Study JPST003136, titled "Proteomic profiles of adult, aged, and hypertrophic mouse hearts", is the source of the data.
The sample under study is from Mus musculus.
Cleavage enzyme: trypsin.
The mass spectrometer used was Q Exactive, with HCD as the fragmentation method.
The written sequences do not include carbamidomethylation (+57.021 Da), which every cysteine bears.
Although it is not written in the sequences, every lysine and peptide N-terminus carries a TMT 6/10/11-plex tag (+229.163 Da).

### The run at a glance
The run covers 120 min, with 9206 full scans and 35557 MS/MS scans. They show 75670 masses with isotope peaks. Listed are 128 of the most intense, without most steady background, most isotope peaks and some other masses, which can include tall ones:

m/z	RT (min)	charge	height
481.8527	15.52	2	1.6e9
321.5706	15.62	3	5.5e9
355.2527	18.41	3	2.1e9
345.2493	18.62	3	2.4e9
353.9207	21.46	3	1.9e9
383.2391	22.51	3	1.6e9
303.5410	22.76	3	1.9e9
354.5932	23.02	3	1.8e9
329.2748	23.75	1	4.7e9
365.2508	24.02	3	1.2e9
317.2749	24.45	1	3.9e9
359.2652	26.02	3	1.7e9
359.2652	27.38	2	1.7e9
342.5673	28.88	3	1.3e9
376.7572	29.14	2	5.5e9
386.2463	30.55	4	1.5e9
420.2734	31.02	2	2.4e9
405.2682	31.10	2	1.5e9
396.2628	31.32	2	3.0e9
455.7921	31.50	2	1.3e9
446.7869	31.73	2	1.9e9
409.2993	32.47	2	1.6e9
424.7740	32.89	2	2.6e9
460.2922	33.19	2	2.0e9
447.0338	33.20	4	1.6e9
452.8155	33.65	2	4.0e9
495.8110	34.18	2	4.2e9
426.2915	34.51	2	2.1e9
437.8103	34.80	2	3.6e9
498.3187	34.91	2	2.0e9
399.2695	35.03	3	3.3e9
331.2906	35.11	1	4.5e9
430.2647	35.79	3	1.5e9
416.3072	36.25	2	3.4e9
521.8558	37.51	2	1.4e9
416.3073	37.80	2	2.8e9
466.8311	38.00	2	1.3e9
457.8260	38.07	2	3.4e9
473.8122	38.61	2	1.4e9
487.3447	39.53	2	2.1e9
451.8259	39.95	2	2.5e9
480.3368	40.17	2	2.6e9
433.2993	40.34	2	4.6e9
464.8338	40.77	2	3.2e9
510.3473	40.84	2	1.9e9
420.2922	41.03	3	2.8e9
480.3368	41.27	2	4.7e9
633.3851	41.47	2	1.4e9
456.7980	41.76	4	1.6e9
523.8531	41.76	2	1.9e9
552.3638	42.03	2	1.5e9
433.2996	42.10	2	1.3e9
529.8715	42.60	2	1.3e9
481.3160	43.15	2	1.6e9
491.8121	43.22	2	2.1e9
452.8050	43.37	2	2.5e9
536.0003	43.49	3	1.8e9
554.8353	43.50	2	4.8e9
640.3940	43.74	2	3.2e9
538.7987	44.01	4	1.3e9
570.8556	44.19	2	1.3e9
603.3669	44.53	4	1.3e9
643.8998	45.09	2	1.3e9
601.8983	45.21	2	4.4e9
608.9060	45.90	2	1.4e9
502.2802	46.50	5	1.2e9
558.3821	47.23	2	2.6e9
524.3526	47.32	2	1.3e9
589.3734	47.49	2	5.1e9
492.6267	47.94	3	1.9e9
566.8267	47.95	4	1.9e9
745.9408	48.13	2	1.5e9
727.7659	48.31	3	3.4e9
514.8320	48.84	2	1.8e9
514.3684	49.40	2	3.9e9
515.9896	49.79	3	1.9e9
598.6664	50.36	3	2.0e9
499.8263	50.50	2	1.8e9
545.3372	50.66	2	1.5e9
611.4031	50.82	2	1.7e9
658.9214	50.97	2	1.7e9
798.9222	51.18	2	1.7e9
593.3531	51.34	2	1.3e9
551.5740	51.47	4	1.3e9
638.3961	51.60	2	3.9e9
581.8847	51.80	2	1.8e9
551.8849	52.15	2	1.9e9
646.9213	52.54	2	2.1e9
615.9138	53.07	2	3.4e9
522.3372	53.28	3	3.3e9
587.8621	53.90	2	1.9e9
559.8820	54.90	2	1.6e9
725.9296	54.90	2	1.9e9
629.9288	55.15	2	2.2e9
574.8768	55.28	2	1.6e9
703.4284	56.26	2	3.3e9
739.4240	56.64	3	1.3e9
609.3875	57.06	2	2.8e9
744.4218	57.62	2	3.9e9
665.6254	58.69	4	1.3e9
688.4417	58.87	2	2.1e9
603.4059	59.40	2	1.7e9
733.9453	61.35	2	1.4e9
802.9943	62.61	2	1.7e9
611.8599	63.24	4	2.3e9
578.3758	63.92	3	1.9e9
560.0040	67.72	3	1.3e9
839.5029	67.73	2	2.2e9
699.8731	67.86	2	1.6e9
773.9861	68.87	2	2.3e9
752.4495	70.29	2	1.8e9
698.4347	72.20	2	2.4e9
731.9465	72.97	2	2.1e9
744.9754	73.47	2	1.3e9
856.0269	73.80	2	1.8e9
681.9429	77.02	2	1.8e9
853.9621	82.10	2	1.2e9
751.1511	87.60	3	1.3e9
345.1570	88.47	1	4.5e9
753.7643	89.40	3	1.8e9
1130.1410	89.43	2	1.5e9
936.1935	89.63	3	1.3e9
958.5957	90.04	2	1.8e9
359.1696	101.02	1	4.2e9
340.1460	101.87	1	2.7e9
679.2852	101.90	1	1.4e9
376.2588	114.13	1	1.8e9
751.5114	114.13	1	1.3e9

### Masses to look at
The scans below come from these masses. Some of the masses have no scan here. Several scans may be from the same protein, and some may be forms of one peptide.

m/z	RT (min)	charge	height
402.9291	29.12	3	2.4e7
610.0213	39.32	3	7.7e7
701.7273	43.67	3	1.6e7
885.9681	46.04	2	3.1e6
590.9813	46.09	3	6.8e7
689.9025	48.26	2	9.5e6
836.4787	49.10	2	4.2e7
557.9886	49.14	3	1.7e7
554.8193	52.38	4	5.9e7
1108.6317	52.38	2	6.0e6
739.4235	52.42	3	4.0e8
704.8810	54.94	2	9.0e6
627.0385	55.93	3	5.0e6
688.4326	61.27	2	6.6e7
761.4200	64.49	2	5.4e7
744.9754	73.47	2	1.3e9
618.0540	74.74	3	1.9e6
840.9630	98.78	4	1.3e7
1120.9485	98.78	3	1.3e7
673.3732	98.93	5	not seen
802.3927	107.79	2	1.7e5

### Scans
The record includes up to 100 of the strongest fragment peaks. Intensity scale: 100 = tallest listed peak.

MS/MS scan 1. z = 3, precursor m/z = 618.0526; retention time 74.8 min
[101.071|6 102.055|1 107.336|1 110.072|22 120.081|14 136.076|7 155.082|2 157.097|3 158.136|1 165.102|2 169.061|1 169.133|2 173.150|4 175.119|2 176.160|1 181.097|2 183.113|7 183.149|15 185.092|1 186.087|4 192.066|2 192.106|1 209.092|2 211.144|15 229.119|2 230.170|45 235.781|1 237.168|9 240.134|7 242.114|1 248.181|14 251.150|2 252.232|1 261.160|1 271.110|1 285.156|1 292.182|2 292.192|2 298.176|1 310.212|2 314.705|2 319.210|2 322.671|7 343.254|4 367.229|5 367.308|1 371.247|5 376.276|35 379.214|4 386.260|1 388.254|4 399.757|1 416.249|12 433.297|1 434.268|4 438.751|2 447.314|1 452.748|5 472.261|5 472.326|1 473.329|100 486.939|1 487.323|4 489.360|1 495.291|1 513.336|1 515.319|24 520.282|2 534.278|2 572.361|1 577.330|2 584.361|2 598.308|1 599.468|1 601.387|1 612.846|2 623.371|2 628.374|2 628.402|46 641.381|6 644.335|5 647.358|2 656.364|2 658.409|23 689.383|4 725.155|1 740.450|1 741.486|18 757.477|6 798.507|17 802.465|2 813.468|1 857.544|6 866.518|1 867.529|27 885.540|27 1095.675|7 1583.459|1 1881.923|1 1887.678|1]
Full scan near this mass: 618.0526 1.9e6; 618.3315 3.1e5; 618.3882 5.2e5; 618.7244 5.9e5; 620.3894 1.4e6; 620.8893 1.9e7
Putative peptide: WVLIGSPLVGQPK
ID confidence: firm, 99%
Alternative assignments: none in contention
Source protein: Integrin alpha-1 (Itga1, Q3V3R4)
Fragment matches:
101.071	Imm-Q
157.097	int(VG)
183.149	int(PL-CO)
185.092	int(SP)
186.087	int(GQ)
211.144	int(PL)
230.170	intact tag
237.168	y2++
242.114	int(GSP)
285.156	int(VGQ)
298.176	int(SPL)
310.212	int(PLV)
376.276	y1+
388.254	a1+
416.249	b1+
473.329	y2+
487.323	a2+
495.291	int(PLVGQ)
515.319	b2+
584.361	y3-NH3+
601.387	y3+
628.402	b3+
641.381	y4-NH3+
658.409	y4+
740.450	y5-NH3+
741.486	b4+
757.477	y5+
798.507	b5+
857.544	a6+
867.529	b6-H2O+
885.540	b6+
1095.675	b8+

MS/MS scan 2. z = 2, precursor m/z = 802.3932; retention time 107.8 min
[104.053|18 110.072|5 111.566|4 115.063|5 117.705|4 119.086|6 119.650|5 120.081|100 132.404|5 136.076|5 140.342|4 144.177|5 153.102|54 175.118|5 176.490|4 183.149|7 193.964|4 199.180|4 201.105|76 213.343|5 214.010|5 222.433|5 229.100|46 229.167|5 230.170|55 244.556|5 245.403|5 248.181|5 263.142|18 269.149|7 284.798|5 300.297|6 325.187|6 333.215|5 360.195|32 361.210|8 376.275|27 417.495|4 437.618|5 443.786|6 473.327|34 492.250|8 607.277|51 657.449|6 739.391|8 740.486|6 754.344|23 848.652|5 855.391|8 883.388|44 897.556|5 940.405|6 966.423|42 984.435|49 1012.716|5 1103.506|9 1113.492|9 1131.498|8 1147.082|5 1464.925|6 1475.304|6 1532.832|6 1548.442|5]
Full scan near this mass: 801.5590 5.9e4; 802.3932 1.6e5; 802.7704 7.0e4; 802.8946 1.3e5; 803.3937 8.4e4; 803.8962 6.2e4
Putative peptide: MMDFETFLPML
ID confidence: firm, 99%
Alternative assignments: none in contention
Source protein: Myosin light chain 3 (Myl3, P09542)
Fragment matches:
104.053	Imm-M
120.081	Imm-F
201.105	int(PM-CO)
229.100	int(PM)
230.170	intact tag
263.142	y2+
333.215	a1+
360.195	y3+
361.210	b1+
492.250	b2+
607.277	b3+
754.344	b4+
855.391	a5+
883.388	b5+
966.423	b6-H2O+
984.435	b6+
1103.506	a7+
1113.492	b7-H2O+
1131.498	b7+

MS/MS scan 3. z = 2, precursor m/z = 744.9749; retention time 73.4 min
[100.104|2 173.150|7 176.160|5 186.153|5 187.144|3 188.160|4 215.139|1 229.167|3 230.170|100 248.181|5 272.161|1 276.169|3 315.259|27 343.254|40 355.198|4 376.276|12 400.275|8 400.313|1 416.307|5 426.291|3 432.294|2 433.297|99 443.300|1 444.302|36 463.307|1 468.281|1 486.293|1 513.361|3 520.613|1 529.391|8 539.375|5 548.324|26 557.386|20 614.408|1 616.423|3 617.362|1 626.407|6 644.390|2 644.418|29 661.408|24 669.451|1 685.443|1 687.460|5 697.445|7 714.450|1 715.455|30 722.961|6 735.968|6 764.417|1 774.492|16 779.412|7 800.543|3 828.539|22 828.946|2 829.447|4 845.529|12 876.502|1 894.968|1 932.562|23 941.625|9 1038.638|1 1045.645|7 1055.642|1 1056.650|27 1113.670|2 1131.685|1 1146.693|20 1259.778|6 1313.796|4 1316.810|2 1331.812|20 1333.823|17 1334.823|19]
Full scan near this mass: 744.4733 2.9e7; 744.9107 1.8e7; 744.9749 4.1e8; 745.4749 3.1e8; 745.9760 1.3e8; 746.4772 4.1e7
Putative peptide: LTLSALLDGK
ID confidence: tentative, 50%
Alternative assignments: LTLSALIDGK [tentative, 50%]
The sequence fits with Ile and with Leu.
Source protein: Non-selective voltage-gated ion channel VDAC1 (Vdac1, Q60932) (or a close relative)
Fragment matches (top candidate):
187.144	int(TL-CO)
215.139	int(TL)
230.170	intact tag
272.161	int(LSA)
315.259	a1+
343.254	b1+
376.276	y1+
416.307	a2+
426.291	b2-H2O+
433.297	y2+
444.302	b2+
529.391	a3+
539.375	b3-H2O+
548.324	y3+
557.386	b3+
616.423	a4+
626.407	b4-H2O+
644.418	b4+
661.408	y4+
687.460	a5+
697.445	b5-H2O+
715.455	b5+
735.968	precursor-H2O++
774.492	y5+
800.543	a6+
828.539	b6+
845.529	y6+
932.562	y7+
941.625	b7+
1038.638	b8-H2O+
1045.645	y8+
1056.650	b8+
1113.670	b9+
1146.693	y9+

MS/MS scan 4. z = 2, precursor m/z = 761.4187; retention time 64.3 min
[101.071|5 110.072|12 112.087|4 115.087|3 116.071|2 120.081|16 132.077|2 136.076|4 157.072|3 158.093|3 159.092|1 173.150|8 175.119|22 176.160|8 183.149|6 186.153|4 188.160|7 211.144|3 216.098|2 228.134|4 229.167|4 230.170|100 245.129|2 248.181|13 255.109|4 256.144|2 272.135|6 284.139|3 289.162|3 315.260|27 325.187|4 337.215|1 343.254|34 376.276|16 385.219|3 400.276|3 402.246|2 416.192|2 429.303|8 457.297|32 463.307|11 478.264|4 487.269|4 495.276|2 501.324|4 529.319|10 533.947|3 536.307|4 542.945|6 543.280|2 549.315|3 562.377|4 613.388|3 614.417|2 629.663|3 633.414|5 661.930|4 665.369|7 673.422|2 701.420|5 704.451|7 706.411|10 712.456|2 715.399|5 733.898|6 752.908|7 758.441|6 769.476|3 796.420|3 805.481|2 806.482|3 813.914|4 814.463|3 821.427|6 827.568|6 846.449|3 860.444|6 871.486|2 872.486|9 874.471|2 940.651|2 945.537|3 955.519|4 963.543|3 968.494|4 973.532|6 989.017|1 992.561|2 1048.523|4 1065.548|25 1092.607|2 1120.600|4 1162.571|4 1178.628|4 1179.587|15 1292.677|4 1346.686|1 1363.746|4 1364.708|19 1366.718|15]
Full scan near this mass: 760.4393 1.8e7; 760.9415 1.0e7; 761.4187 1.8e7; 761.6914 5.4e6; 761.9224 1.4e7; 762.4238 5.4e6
Putative peptide: LNPFGNTFLNR
ID confidence: good, 90%
Alternative assignments: none in contention
Source protein: EH domain-containing protein 2 (Ehd2, Q8BH64)
Fragment matches:
112.087	Imm-R-NH3
120.081	Imm-F
158.093	y1-NH3+
175.119	y1+
230.170	intact tag
272.135	y2-NH3+
289.162	y2+
315.260	a1+
343.254	b1+
385.219	y3-NH3+
402.246	y3+
416.192	int(NPFG)
429.303	a2+
457.297	b2+
549.315	y4+
673.422	a4+
701.420	b4+
752.908	precursor-NH3++
758.441	b5+
821.427	y7+
872.486	b6+
945.537	a7+
955.519	b7-H2O+
968.494	y8+
973.532	b7+
1048.523	y9-NH3+
1065.548	y9+
1092.607	a8+
1120.600	b8+
1162.571	y10-NH3+
1179.587	y10+

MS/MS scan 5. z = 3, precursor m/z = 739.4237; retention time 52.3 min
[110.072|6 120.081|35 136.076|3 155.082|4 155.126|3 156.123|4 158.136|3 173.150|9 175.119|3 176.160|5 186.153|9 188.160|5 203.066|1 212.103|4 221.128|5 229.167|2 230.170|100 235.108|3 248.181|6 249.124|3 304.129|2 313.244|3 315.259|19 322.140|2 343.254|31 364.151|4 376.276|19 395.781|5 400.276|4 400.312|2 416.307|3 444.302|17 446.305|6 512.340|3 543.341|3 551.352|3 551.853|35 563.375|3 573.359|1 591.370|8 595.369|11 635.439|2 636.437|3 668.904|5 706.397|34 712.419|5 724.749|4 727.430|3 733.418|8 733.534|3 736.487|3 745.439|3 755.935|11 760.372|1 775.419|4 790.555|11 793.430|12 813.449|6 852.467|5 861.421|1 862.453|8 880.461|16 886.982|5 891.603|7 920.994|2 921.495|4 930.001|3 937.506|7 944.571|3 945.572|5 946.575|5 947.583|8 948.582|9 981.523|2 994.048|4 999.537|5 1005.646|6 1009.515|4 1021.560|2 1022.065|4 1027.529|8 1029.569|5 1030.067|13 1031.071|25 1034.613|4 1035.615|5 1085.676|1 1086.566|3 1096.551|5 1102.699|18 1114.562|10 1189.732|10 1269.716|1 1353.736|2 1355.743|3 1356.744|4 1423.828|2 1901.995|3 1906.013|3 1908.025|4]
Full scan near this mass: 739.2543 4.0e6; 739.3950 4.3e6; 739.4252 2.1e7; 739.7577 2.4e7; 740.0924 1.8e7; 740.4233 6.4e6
Putative peptide: LTFDSSFSPNTGKK
ID confidence: firm, 99%
Alternative assignments: none in contention
Source protein: Non-selective voltage-gated ion channel VDAC1 (Vdac1, Q60932)
Fragment matches:
120.081	Imm-F
203.066	int(DS)
212.103	int(PN)
221.128	int(TF-CO)
230.170	intact tag
235.108	int(SF)
249.124	int(TF)
304.129	int(SSF-H2O)
315.259	a1+
322.140	int(SSF)
343.254	b1+
364.151	int(TFD)
376.276	y1+
395.781	y3++
416.307	a2+
444.302	b2+
446.305	y4++
543.341	y6-NH3++
551.853	y6++
563.375	a3+
573.359	b3-H2O+
591.370	b3+
595.369	y7++
668.904	y8++
706.397	b4+
712.419	y9++
727.430	int(PNTGK)
733.418	precursor-H2O+++
733.534	y2+
755.935	y10++
775.419	b5-H2O+
790.555	y3+
793.430	b5+
813.449	y11++
852.467	a6+
862.453	b6-H2O+
880.461	b6+
886.982	y12++
891.603	y4+
920.994	b13++
921.495	b13++ M+1
937.506	y13++
999.537	a7+
1005.646	y5+
1009.515	b7-H2O+
1027.529	b7+
1085.676	y6-NH3+
1086.566	a8+
1096.551	b8-H2O+
1102.699	y6+
1114.562	b8+
1189.732	y7+
1423.828	y9+

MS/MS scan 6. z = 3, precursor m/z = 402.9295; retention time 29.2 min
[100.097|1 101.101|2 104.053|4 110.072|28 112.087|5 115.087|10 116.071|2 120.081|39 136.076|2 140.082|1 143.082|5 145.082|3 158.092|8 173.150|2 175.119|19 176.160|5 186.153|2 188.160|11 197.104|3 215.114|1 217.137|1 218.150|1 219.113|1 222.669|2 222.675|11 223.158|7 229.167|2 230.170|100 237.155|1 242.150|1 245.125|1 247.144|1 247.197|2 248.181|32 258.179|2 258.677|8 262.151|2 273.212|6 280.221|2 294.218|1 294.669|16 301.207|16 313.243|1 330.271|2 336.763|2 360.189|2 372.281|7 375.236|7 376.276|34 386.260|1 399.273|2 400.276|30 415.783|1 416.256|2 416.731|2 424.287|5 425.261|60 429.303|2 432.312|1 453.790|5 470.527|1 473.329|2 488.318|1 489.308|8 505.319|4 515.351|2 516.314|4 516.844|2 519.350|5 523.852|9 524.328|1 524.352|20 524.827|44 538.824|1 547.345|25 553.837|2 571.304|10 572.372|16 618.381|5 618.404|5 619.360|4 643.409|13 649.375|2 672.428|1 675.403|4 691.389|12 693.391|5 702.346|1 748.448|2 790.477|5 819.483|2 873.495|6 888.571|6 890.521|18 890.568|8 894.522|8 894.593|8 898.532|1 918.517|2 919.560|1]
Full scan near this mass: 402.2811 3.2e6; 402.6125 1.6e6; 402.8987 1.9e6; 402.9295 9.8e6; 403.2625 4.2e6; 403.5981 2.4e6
Putative peptide: AVFAGRK
ID confidence: good, 95%
Alternative assignments: none in contention
Source protein: Beta-enolase (Eno3, P21550)
Fragment matches:
112.087	Imm-R-NH3
120.081	Imm-F
230.170	intact tag
258.179	y2-NH3++
273.212	a1+
301.207	b1+
372.281	a2+
376.276	y1+
400.276	b2+
416.256	b6++
453.790	y6++
515.351	y2-NH3+
519.350	a3+
547.345	b3+
572.372	y3-NH3+
618.381	b4+
643.409	y4-NH3+
675.403	b5+
790.477	y5-NH3+

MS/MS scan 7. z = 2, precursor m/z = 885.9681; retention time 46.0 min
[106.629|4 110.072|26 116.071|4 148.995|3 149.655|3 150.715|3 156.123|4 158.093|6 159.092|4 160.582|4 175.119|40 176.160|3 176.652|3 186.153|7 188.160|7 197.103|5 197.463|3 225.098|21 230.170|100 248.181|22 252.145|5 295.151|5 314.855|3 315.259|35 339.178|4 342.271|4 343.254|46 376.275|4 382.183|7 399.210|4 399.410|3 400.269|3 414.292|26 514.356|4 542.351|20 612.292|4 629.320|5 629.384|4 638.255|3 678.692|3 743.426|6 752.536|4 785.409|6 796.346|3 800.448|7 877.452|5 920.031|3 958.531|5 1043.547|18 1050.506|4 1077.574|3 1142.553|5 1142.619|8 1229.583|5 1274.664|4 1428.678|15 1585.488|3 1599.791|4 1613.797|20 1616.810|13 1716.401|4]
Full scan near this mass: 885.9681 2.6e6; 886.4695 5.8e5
Putative peptide: LAQSNGWGVMVSHR
ID confidence: firm, 99%
Alternative assignments: none in contention
Source protein: Beta-enolase (Eno3, P21550) (or a close relative)
Fragment matches:
110.072	Imm-H
158.093	y1-NH3+
159.092	Imm-W
175.119	y1+
197.103	int(SH-CO)
225.098	int(SH)
230.170	intact tag
295.151	y2-NH3+
315.259	a1+
343.254	b1+
382.183	y3-NH3+
399.210	y3+
414.292	b2+
514.356	a3+
542.351	b3+
612.292	y5-NH3+
629.320	y5+
629.384	b4+
743.426	b5+
785.409	y7+
800.448	b6+
877.452	precursor-NH3++
1043.547	b8+
1142.553	y10+
1142.619	b9+
1229.583	y11+
1428.678	y13+

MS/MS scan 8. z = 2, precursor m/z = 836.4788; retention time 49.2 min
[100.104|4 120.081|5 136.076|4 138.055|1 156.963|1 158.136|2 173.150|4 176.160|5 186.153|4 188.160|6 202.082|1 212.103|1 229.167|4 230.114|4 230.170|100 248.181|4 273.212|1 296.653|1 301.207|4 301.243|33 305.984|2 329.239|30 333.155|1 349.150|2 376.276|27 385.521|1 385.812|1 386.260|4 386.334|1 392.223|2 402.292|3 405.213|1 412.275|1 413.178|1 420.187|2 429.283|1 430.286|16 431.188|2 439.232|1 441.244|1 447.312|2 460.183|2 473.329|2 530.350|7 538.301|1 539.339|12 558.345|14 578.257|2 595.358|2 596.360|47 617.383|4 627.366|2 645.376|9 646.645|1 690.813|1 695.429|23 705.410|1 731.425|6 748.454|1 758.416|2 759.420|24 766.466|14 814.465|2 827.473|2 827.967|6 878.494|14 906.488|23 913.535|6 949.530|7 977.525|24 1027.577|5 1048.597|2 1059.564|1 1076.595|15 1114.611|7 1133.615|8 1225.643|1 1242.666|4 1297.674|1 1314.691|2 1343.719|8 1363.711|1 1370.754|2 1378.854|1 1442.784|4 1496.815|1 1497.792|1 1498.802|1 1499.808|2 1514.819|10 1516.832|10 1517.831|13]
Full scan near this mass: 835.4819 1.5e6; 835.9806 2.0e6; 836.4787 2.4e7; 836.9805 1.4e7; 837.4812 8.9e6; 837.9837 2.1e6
Putative peptide: VTQSNFAVGYK
ID confidence: firm, 99%
Alternative assignments: none in contention
Source protein: Non-selective voltage-gated ion channel VDAC1 (Vdac1, Q60932)
Fragment matches:
120.081	Imm-F
136.076	Imm-Y
202.082	int(SN)
212.103	int(TQ-H2O)
230.114	int(TQ)
230.170	intact tag
301.243	a1+
329.239	b1+
333.155	int(NFA)
349.150	int(SNF)
376.276	y1+
402.292	a2+
412.275	b2-H2O+
420.187	int(SNFA)
430.286	b2+
431.188	int(TQSN)
530.350	a3+
539.339	y2+
558.345	b3+
596.360	y3+
617.383	a4+
627.366	b4-H2O+
645.376	b4+
695.429	y4+
731.425	a5+
759.420	b5+
766.466	y5+
827.473	precursor-H2O++
827.967	precursor-NH3++
878.494	a6+
906.488	b6+
913.535	y6+
949.530	a7+
977.525	b7+
1027.577	y7+
1048.597	a8+
1059.564	b8-NH3+
1076.595	b8+
1114.611	y8+
1133.615	b9+
1225.643	y9-NH3+
1242.666	y9+
1343.719	y10+

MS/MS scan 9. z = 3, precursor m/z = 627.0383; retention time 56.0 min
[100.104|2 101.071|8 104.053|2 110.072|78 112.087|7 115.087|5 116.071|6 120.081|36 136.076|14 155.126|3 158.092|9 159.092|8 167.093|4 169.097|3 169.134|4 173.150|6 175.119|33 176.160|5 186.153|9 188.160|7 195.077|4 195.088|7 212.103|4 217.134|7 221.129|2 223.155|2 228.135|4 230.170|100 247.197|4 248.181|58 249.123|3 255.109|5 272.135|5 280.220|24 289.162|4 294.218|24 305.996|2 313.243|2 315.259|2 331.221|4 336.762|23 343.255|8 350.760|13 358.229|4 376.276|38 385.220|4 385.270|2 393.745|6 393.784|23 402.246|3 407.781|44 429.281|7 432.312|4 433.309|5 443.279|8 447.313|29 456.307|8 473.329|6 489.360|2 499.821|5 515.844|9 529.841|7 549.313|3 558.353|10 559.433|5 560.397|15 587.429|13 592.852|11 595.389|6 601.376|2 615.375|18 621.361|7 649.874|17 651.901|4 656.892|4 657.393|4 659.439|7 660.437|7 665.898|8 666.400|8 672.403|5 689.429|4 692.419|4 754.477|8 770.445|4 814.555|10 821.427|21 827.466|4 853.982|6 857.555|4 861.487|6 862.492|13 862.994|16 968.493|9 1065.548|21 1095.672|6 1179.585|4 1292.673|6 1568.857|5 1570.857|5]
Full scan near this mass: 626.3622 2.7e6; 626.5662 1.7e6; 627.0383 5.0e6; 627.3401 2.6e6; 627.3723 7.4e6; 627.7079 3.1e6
Compared with scan 4, the neutral mass is about 357.27 Da heavier. Recurring here: that scan's y1+, y2+, y3+, y4+, y7+, y8+, y9+ and y10+. Shifted by that mass: that scan's b2+ to 814.555 (b3+ here).
Putative peptide: KLNPFGNTFLNR
ID confidence: firm, 99%
Alternative assignments: none in contention
Source protein: EH domain-containing protein 2 (Ehd2, Q8BH64)
Fragment matches:
112.087	Imm-R-NH3
120.081	Imm-F
158.092	y1-NH3+
175.119	y1+
230.170	intact tag
272.135	y2-NH3+
289.162	y2+
294.218	b1++
350.760	b2++
385.220	y3-NH3+
402.246	y3+
407.781	b3++
456.307	b4++
529.841	b5++
549.313	y4+
558.353	b6++
559.433	a1+
587.429	b1+
615.375	b7++
621.361	precursor-NH3+++
656.892	b8-H2O++
657.393	b8-H2O++ M+1
665.898	b8++
666.400	b8++ M+1
814.555	b3+
821.427	y7+
968.493	y8+
1065.548	y9+
1179.585	y10+
1292.673	y11+

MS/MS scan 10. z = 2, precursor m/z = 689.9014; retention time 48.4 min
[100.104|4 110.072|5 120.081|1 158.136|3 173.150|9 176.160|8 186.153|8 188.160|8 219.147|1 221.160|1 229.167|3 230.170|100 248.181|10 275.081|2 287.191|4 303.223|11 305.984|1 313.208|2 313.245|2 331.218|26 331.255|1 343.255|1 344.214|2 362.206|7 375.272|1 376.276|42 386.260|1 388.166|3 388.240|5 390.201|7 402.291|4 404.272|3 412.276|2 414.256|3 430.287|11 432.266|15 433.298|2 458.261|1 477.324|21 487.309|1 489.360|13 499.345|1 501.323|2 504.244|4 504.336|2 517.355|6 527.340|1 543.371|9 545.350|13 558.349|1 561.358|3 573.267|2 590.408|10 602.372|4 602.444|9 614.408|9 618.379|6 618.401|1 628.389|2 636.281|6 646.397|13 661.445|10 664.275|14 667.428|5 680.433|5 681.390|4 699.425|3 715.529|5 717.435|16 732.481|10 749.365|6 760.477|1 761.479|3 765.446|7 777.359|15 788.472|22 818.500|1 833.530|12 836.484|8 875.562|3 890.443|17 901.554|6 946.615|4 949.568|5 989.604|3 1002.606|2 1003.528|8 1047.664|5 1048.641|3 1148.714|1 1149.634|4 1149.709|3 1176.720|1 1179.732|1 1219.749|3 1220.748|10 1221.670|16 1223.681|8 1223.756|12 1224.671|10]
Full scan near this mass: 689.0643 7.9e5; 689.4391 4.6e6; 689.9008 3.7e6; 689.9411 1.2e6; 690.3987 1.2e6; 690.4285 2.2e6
Putative peptide: CNCLLLK
ID confidence: firm, 99%
Alternative assignments: none in contention
Source protein: Beta-enolase (Eno3, P21550) (or a close relative)
Fragment matches:
230.170	intact tag
362.206	a1+
376.276	y1+
388.166	int(NCL)
390.201	b1+
489.360	y2+
504.244	b2+
602.444	y3+
636.281	a3+
664.275	b3+
681.390	precursor-NH3++
715.529	y4+
749.365	a4+
777.359	b4+
875.562	y5+
890.443	b5+
989.604	y6+
1003.528	b6+

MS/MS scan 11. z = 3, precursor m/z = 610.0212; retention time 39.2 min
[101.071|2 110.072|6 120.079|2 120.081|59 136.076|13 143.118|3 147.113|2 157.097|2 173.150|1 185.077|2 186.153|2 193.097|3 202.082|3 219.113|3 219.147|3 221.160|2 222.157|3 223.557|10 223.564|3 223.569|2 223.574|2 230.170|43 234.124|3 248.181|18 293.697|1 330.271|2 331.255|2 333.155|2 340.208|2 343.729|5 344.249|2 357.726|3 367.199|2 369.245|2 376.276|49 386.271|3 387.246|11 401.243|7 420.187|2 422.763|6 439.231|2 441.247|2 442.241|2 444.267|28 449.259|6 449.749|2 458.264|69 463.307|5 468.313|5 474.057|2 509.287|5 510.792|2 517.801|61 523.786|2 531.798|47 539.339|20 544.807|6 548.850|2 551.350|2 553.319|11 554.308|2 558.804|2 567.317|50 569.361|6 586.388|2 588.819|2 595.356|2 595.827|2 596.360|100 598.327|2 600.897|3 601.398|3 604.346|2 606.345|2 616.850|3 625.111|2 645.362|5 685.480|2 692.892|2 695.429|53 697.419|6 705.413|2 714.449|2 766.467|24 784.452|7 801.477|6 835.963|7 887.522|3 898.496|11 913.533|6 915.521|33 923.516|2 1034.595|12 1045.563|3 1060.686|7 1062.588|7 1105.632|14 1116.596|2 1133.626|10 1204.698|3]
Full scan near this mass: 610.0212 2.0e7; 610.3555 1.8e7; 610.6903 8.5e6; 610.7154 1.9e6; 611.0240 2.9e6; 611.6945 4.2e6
Relative to scan 8, this peptide measures about 156.10 Da heavier. The peaks in common include that scan's y1+, y2+, y3+, y4+, y5+ and y6+. Moved by the same mass: that scan's b2+ to 586.388 (b3+ here), b3+ to 714.449 (b4+ here), b4+ to 801.477 (b5+ here), b5+ to 915.521 (b6+ here), b6+ to 1062.588 (b7+ here).
Putative peptide: RVTQSNFAVGYK
ID confidence: firm, 99%
Alternative assignments: none in contention
Source protein: Non-selective voltage-gated ion channel VDAC1 (Vdac1, Q60932)
Fragment matches:
101.071	Imm-Q
120.081	Imm-F
136.076	Imm-Y
157.097	int(VG)
202.082	int(SN)
219.113	int(FA)
230.170	intact tag
293.697	b3++
333.155	int(NFA)
357.726	b4++
376.276	y1+
386.271	b1+
401.243	b5++
420.187	int(SNFA)
449.259	b6-H2O++
449.749	b6-NH3++
458.264	b6++
468.313	b2-NH3+
531.798	b7++
539.339	y2+
558.804	b8-NH3++
567.317	b8++
569.361	b3-NH3+
586.388	b3+
596.360	y3+
604.346	precursor-NH3+++
616.850	b9++
645.362	b10++
695.429	y4+
697.419	b4-NH3+
714.449	b4+
766.467	y5+
784.452	b5-NH3+
801.477	b5+
887.522	a6+
898.496	b6-NH3+
913.533	y6+
915.521	b6+
1034.595	a7+
1045.563	b7-NH3+
1062.588	b7+
1105.632	a8+
1116.596	b8-NH3+
1133.626	b8+

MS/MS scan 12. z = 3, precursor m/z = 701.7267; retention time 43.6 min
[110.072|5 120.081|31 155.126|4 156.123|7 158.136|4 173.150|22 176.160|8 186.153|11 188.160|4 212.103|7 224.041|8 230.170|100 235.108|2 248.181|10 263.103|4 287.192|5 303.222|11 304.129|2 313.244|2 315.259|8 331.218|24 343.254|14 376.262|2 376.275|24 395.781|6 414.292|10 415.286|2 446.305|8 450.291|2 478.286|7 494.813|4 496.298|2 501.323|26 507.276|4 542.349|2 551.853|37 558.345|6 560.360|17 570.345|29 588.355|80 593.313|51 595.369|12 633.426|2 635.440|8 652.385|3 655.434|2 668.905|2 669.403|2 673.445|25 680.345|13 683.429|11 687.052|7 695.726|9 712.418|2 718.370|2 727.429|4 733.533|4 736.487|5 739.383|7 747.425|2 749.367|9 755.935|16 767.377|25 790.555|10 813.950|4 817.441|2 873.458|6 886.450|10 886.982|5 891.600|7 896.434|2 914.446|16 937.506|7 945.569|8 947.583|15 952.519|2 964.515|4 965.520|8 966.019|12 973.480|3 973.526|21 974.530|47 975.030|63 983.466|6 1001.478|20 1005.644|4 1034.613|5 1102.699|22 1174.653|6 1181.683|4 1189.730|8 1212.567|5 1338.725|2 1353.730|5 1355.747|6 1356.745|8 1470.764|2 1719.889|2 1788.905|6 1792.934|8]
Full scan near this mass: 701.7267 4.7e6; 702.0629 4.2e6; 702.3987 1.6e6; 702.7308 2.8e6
Compared with scan 5, this peptide measures about 113.09 Da lighter. Shared peaks include scan 5's y6+, y6++, y7+, y7++, y8++, y9++, y10++ and y12++. Moved by the same mass: scan 5's b2+ to 331.218 (b1+ here), b3+ to 478.286 (b2+ here), b4+ to 593.313 (b3+ here), b5+ to 680.345 (b4+ here), b6+ to 767.377 (b5+ here).
Putative peptide: TFDSSFSPNTGKK
ID confidence: firm, 99%
Alternative assignments: none in contention
Source protein: Non-selective voltage-gated ion channel VDAC1 (Vdac1, Q60932)
Fragment matches:
120.081	Imm-F
230.170	intact tag
303.222	a1+
331.218	b1+
376.275	y1+
395.781	y3++
446.305	y4++
450.291	a2+
478.286	b2+
494.813	y5-NH3++
551.853	y6++
593.313	b3+
595.369	y7++
668.905	y8++
669.403	y8++ M+1
680.345	b4+
695.726	precursor-H2O+++
712.418	y9++
727.429	int(PNTGK)
733.533	y2+
739.383	a5+
747.425	y10-NH3++
749.367	b5-H2O+
755.935	y10++
767.377	b5+
790.555	y3+
886.450	a6+
886.982	y12++
891.600	y4+
896.434	b6-H2O+
914.446	b6+
973.480	a7+
983.466	b7-H2O+
1001.478	b7+
1005.644	y5+
1102.699	y6+
1189.730	y7+
1212.567	b9+

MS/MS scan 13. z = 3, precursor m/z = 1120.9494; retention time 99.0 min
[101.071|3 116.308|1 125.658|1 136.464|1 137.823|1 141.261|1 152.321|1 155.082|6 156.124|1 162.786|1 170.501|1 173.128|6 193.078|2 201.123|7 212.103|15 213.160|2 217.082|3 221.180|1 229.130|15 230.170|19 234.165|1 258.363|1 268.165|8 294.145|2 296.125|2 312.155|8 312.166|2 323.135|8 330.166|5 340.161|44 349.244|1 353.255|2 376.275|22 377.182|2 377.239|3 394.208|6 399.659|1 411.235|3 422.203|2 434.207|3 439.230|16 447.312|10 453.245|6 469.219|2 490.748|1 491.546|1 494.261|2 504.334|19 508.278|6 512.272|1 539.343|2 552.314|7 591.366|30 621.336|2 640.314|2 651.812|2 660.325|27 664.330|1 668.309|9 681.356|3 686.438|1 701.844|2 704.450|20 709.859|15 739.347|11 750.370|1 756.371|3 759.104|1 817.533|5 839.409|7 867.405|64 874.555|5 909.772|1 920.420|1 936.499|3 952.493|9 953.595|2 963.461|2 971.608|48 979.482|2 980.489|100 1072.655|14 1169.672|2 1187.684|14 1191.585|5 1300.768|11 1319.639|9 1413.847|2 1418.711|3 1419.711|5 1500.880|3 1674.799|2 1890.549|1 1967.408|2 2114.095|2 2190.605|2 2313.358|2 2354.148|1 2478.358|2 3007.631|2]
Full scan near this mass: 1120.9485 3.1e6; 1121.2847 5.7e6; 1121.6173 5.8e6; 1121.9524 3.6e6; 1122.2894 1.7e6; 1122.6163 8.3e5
Putative peptide: FMCAQLPNQVLESISIIDTPGILSGAK
ID confidence: firm, 99%
Alternative assignments: none in contention
Source protein: EH domain-containing protein 2 (Ehd2, Q8BH64)
Fragment matches:
101.071	Imm-Q
155.082	int(PG)
173.128	int(SI-CO)
201.123	int(SI)
212.103	int(PN)
213.160	int(VL)
217.082	int(ES)
230.170	intact tag
268.165	int(PGI)
312.155	int(LES-H2O)
330.166	int(LES)
340.161	int(PNQ)
349.244	a1+
376.275	y1+
377.239	b1+
439.230	int(PNQV)
447.312	y2+
453.245	int(QLPN)
504.334	y3+
508.278	b2+
552.314	int(PNQVL)
591.366	y4+
640.314	a3+
668.309	b3+
681.356	int(PNQVLE)
686.438	y5-H2O+
704.450	y5+
739.347	b4+
817.533	y6+
839.409	a5+
867.405	b5+
874.555	y7+
952.493	a6+
953.595	y8-H2O+
963.461	b6-NH3+
971.608	y8+
980.489	b6+
1072.655	y9+
1169.672	y10-H2O+
1187.684	y10+
1191.585	b8+
1300.768	y11+
1319.639	b9+
1413.847	y12+
1418.711	b10+
1419.711	b10+ M+1
1500.880	y13+

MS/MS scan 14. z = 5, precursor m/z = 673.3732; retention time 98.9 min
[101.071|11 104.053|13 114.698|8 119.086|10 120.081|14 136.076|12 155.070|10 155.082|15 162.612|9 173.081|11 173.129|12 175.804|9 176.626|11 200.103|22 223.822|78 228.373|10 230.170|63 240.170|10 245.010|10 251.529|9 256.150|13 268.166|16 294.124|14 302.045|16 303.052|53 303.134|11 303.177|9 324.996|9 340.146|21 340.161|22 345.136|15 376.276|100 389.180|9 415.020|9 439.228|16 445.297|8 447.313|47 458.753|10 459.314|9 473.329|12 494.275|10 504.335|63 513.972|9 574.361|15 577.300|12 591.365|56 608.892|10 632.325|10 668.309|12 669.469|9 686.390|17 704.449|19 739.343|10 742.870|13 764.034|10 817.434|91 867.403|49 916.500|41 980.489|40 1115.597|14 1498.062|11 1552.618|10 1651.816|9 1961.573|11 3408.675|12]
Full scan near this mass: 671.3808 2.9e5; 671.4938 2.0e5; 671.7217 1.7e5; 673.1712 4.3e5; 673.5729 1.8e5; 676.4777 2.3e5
Putative peptide: FMCAQLPNQVLESISIIDTPGILSGAK at M+2
ID confidence: fair, 80%
Alternative assignments: FMCAQLPN(+0.98)QVLESISIIDTPGILSGAK at M+1 [speculative, 5%]
Either deamidation, or the instrument picked a heavier isotope.
Source protein: EH domain-containing protein 2 (Ehd2, Q8BH64)
Fragment matches (top candidate):
101.071	Imm-Q
104.053	Imm-M
120.081	Imm-F
230.170	intact tag
268.166	int(PGI)
340.161	int(PNQ)
376.276	y1+
439.228	int(PNQV)
447.313	y2+
504.335	y3+
591.365	y4+
668.309	b3+
704.449	y5+
739.343	b4+
867.403	b5+
980.489	b6+

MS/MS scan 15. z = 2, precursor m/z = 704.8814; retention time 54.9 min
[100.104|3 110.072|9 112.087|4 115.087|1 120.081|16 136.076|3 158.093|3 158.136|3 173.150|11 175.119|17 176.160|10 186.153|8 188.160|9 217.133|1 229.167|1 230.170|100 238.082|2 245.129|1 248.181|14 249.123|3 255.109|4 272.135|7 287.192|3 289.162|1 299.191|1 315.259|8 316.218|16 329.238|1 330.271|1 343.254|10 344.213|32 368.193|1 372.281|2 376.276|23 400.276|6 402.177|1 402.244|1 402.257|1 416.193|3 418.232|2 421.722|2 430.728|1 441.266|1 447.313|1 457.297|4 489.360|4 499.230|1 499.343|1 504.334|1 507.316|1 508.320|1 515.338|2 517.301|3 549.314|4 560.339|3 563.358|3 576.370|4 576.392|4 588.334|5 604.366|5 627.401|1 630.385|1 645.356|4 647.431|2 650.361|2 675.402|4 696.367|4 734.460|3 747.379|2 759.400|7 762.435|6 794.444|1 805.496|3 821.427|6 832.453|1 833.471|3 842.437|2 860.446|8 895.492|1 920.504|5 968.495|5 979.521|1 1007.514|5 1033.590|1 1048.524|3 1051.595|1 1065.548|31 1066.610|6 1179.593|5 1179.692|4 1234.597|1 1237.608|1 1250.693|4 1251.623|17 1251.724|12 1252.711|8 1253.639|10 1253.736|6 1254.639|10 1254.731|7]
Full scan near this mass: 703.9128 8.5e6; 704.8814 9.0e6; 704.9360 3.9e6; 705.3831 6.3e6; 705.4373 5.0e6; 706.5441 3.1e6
Compared with scan 4, this peptide measures about 113.07 Da lighter. Shared peaks include that scan's y1+, y2+, y3+, y4+, y7+, y8+ and y9+. Moved by the same mass: scan 4's b2+ to 344.213 (b1+ here), b4+ to 588.334 (b3+ here), b5+ to 645.356 (b4+ here), b6+ to 759.400 (b5+ here), b7+ to 860.446 (b6+ here).
Putative peptide: NPFGNTFLNR
ID confidence: firm, 99%
Alternative assignments: none in contention
Source protein: EH domain-containing protein 2 (Ehd2, Q8BH64)
Fragment matches:
112.087	Imm-R-NH3
120.081	Imm-F
158.093	y1-NH3+
175.119	y1+
230.170	intact tag
272.135	y2-NH3+
289.162	y2+
316.218	a1+
344.213	b1+
402.244	y3+
416.193	int(PFGN)
441.266	b2+
549.314	y4+
560.339	a3+
588.334	b3+
645.356	b4+
650.361	y5+
696.367	precursor-NH3++
747.379	y6-NH3+
759.400	b5+
821.427	y7+
832.453	a6+
842.437	b6-H2O+
860.446	b6+
968.495	y8+
979.521	a7+
1007.514	b7+
1048.524	y9-NH3+
1065.548	y9+

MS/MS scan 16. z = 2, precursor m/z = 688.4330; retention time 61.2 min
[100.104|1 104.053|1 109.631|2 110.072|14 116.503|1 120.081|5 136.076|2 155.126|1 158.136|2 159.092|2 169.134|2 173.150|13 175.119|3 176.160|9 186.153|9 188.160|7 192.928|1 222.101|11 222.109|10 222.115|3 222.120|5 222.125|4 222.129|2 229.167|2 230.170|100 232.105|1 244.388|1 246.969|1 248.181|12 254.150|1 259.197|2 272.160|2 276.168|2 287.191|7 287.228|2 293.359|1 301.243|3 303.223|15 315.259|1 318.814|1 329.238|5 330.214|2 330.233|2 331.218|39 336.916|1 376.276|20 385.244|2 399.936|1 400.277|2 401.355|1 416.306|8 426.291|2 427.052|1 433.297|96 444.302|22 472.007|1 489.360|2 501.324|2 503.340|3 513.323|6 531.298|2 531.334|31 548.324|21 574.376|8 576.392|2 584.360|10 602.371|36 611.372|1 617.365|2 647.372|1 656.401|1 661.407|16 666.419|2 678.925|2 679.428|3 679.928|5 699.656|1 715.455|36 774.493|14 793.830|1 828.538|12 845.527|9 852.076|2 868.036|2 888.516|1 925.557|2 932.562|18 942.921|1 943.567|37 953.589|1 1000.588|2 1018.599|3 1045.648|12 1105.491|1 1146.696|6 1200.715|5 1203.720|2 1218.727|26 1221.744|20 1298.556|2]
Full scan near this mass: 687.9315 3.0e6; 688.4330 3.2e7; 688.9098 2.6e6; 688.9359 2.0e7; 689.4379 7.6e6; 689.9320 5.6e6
Putative peptide: TLSALLDGK
ID confidence: tentative, 60%
Alternative assignments: TLSALIDGK [tentative, 40%]
The sequence fits with Ile and with Leu.
Source protein: Non-selective voltage-gated ion channel VDAC1 (Vdac1, Q60932) (or a close relative)
Fragment matches (top candidate):
230.170	intact tag
254.150	int(LSA-H2O)
272.160	int(LSA)
303.223	a1+
331.218	b1+
376.276	y1+
385.244	int(LSAL)
416.306	a2+
426.291	b2-H2O+
433.297	y2+
444.302	b2+
503.340	a3+
513.323	b3-H2O+
531.298	y3-NH3+
531.334	b3+
548.324	y3+
574.376	a4+
584.360	b4-H2O+
602.371	b4+
661.407	y4+
679.428	precursor-H2O++
715.455	b5+
774.493	y5+
828.538	b6+
845.527	y6+
925.557	b7-H2O+
932.562	y7+
943.567	b7+
1000.588	b8+
1045.648	y8+

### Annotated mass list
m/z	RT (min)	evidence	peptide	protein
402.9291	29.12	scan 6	AVFAGRK	Eno3
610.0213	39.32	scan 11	RVTQSNFAVGYK	Vdac1
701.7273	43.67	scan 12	TFDSSFSPNTGKK	Vdac1
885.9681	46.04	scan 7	LAQSNGWGVMVSHR	Eno3 (or a close relative)
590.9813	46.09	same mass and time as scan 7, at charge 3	LAQSNGWGVMVSHR	Eno3 (or a close relative)
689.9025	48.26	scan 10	CNCLLLK	Eno3 (or a close relative)
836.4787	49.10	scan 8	VTQSNFAVGYK	Vdac1
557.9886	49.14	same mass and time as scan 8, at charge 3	VTQSNFAVGYK	Vdac1
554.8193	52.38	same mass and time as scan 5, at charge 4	LTFDSSFSPNTGKK	Vdac1
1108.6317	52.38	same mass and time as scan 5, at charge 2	LTFDSSFSPNTGKK	Vdac1
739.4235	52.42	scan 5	LTFDSSFSPNTGKK	Vdac1
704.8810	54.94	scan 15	NPFGNTFLNR	Ehd2
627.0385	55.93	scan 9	KLNPFGNTFLNR	Ehd2
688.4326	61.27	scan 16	TLSALLDGK (I or L uncertain)	Vdac1 (or a close relative)
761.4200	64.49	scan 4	LNPFGNTFLNR	Ehd2
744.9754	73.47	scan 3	LTLSALLDGK (I or L uncertain)	Vdac1 (or a close relative)
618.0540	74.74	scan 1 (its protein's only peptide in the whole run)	WVLIGSPLVGQPK	Itga1 (rests on one peptide)
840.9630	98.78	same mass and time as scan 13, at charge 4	FMCAQLPNQVLESISIIDTPGILSGAK	Ehd2
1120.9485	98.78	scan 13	FMCAQLPNQVLESISIIDTPGILSGAK	Ehd2
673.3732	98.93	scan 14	FMCAQLPNQVLESISIIDTPGILSGAK at M+2 (uncertain)	Ehd2
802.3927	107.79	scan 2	MMDFETFLPML	Myl3

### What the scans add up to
- Scans 3, 5, 8, 11, 12 and 16: 6 peptides of Non-selective voltage-gated ion channel VDAC1 (Vdac1, Q60932). These scans cover residues 110-123, 176-187 and 270-279 of its 296 residues. 2 of the peptides could also come from a close relative.
- Scans 4, 9, 13, 14 and 15: 4 peptides of EH domain-containing protein 2 (Ehd2, Q8BH64). These scans cover residues 124-162 of its 543 residues.
- Scans 6, 7 and 10: 3 peptides of Beta-enolase (Eno3, P21550). These scans cover residues 337-343, 359-372 and 421-427 of its 434 residues. 2 of the peptides could also come from a close relative.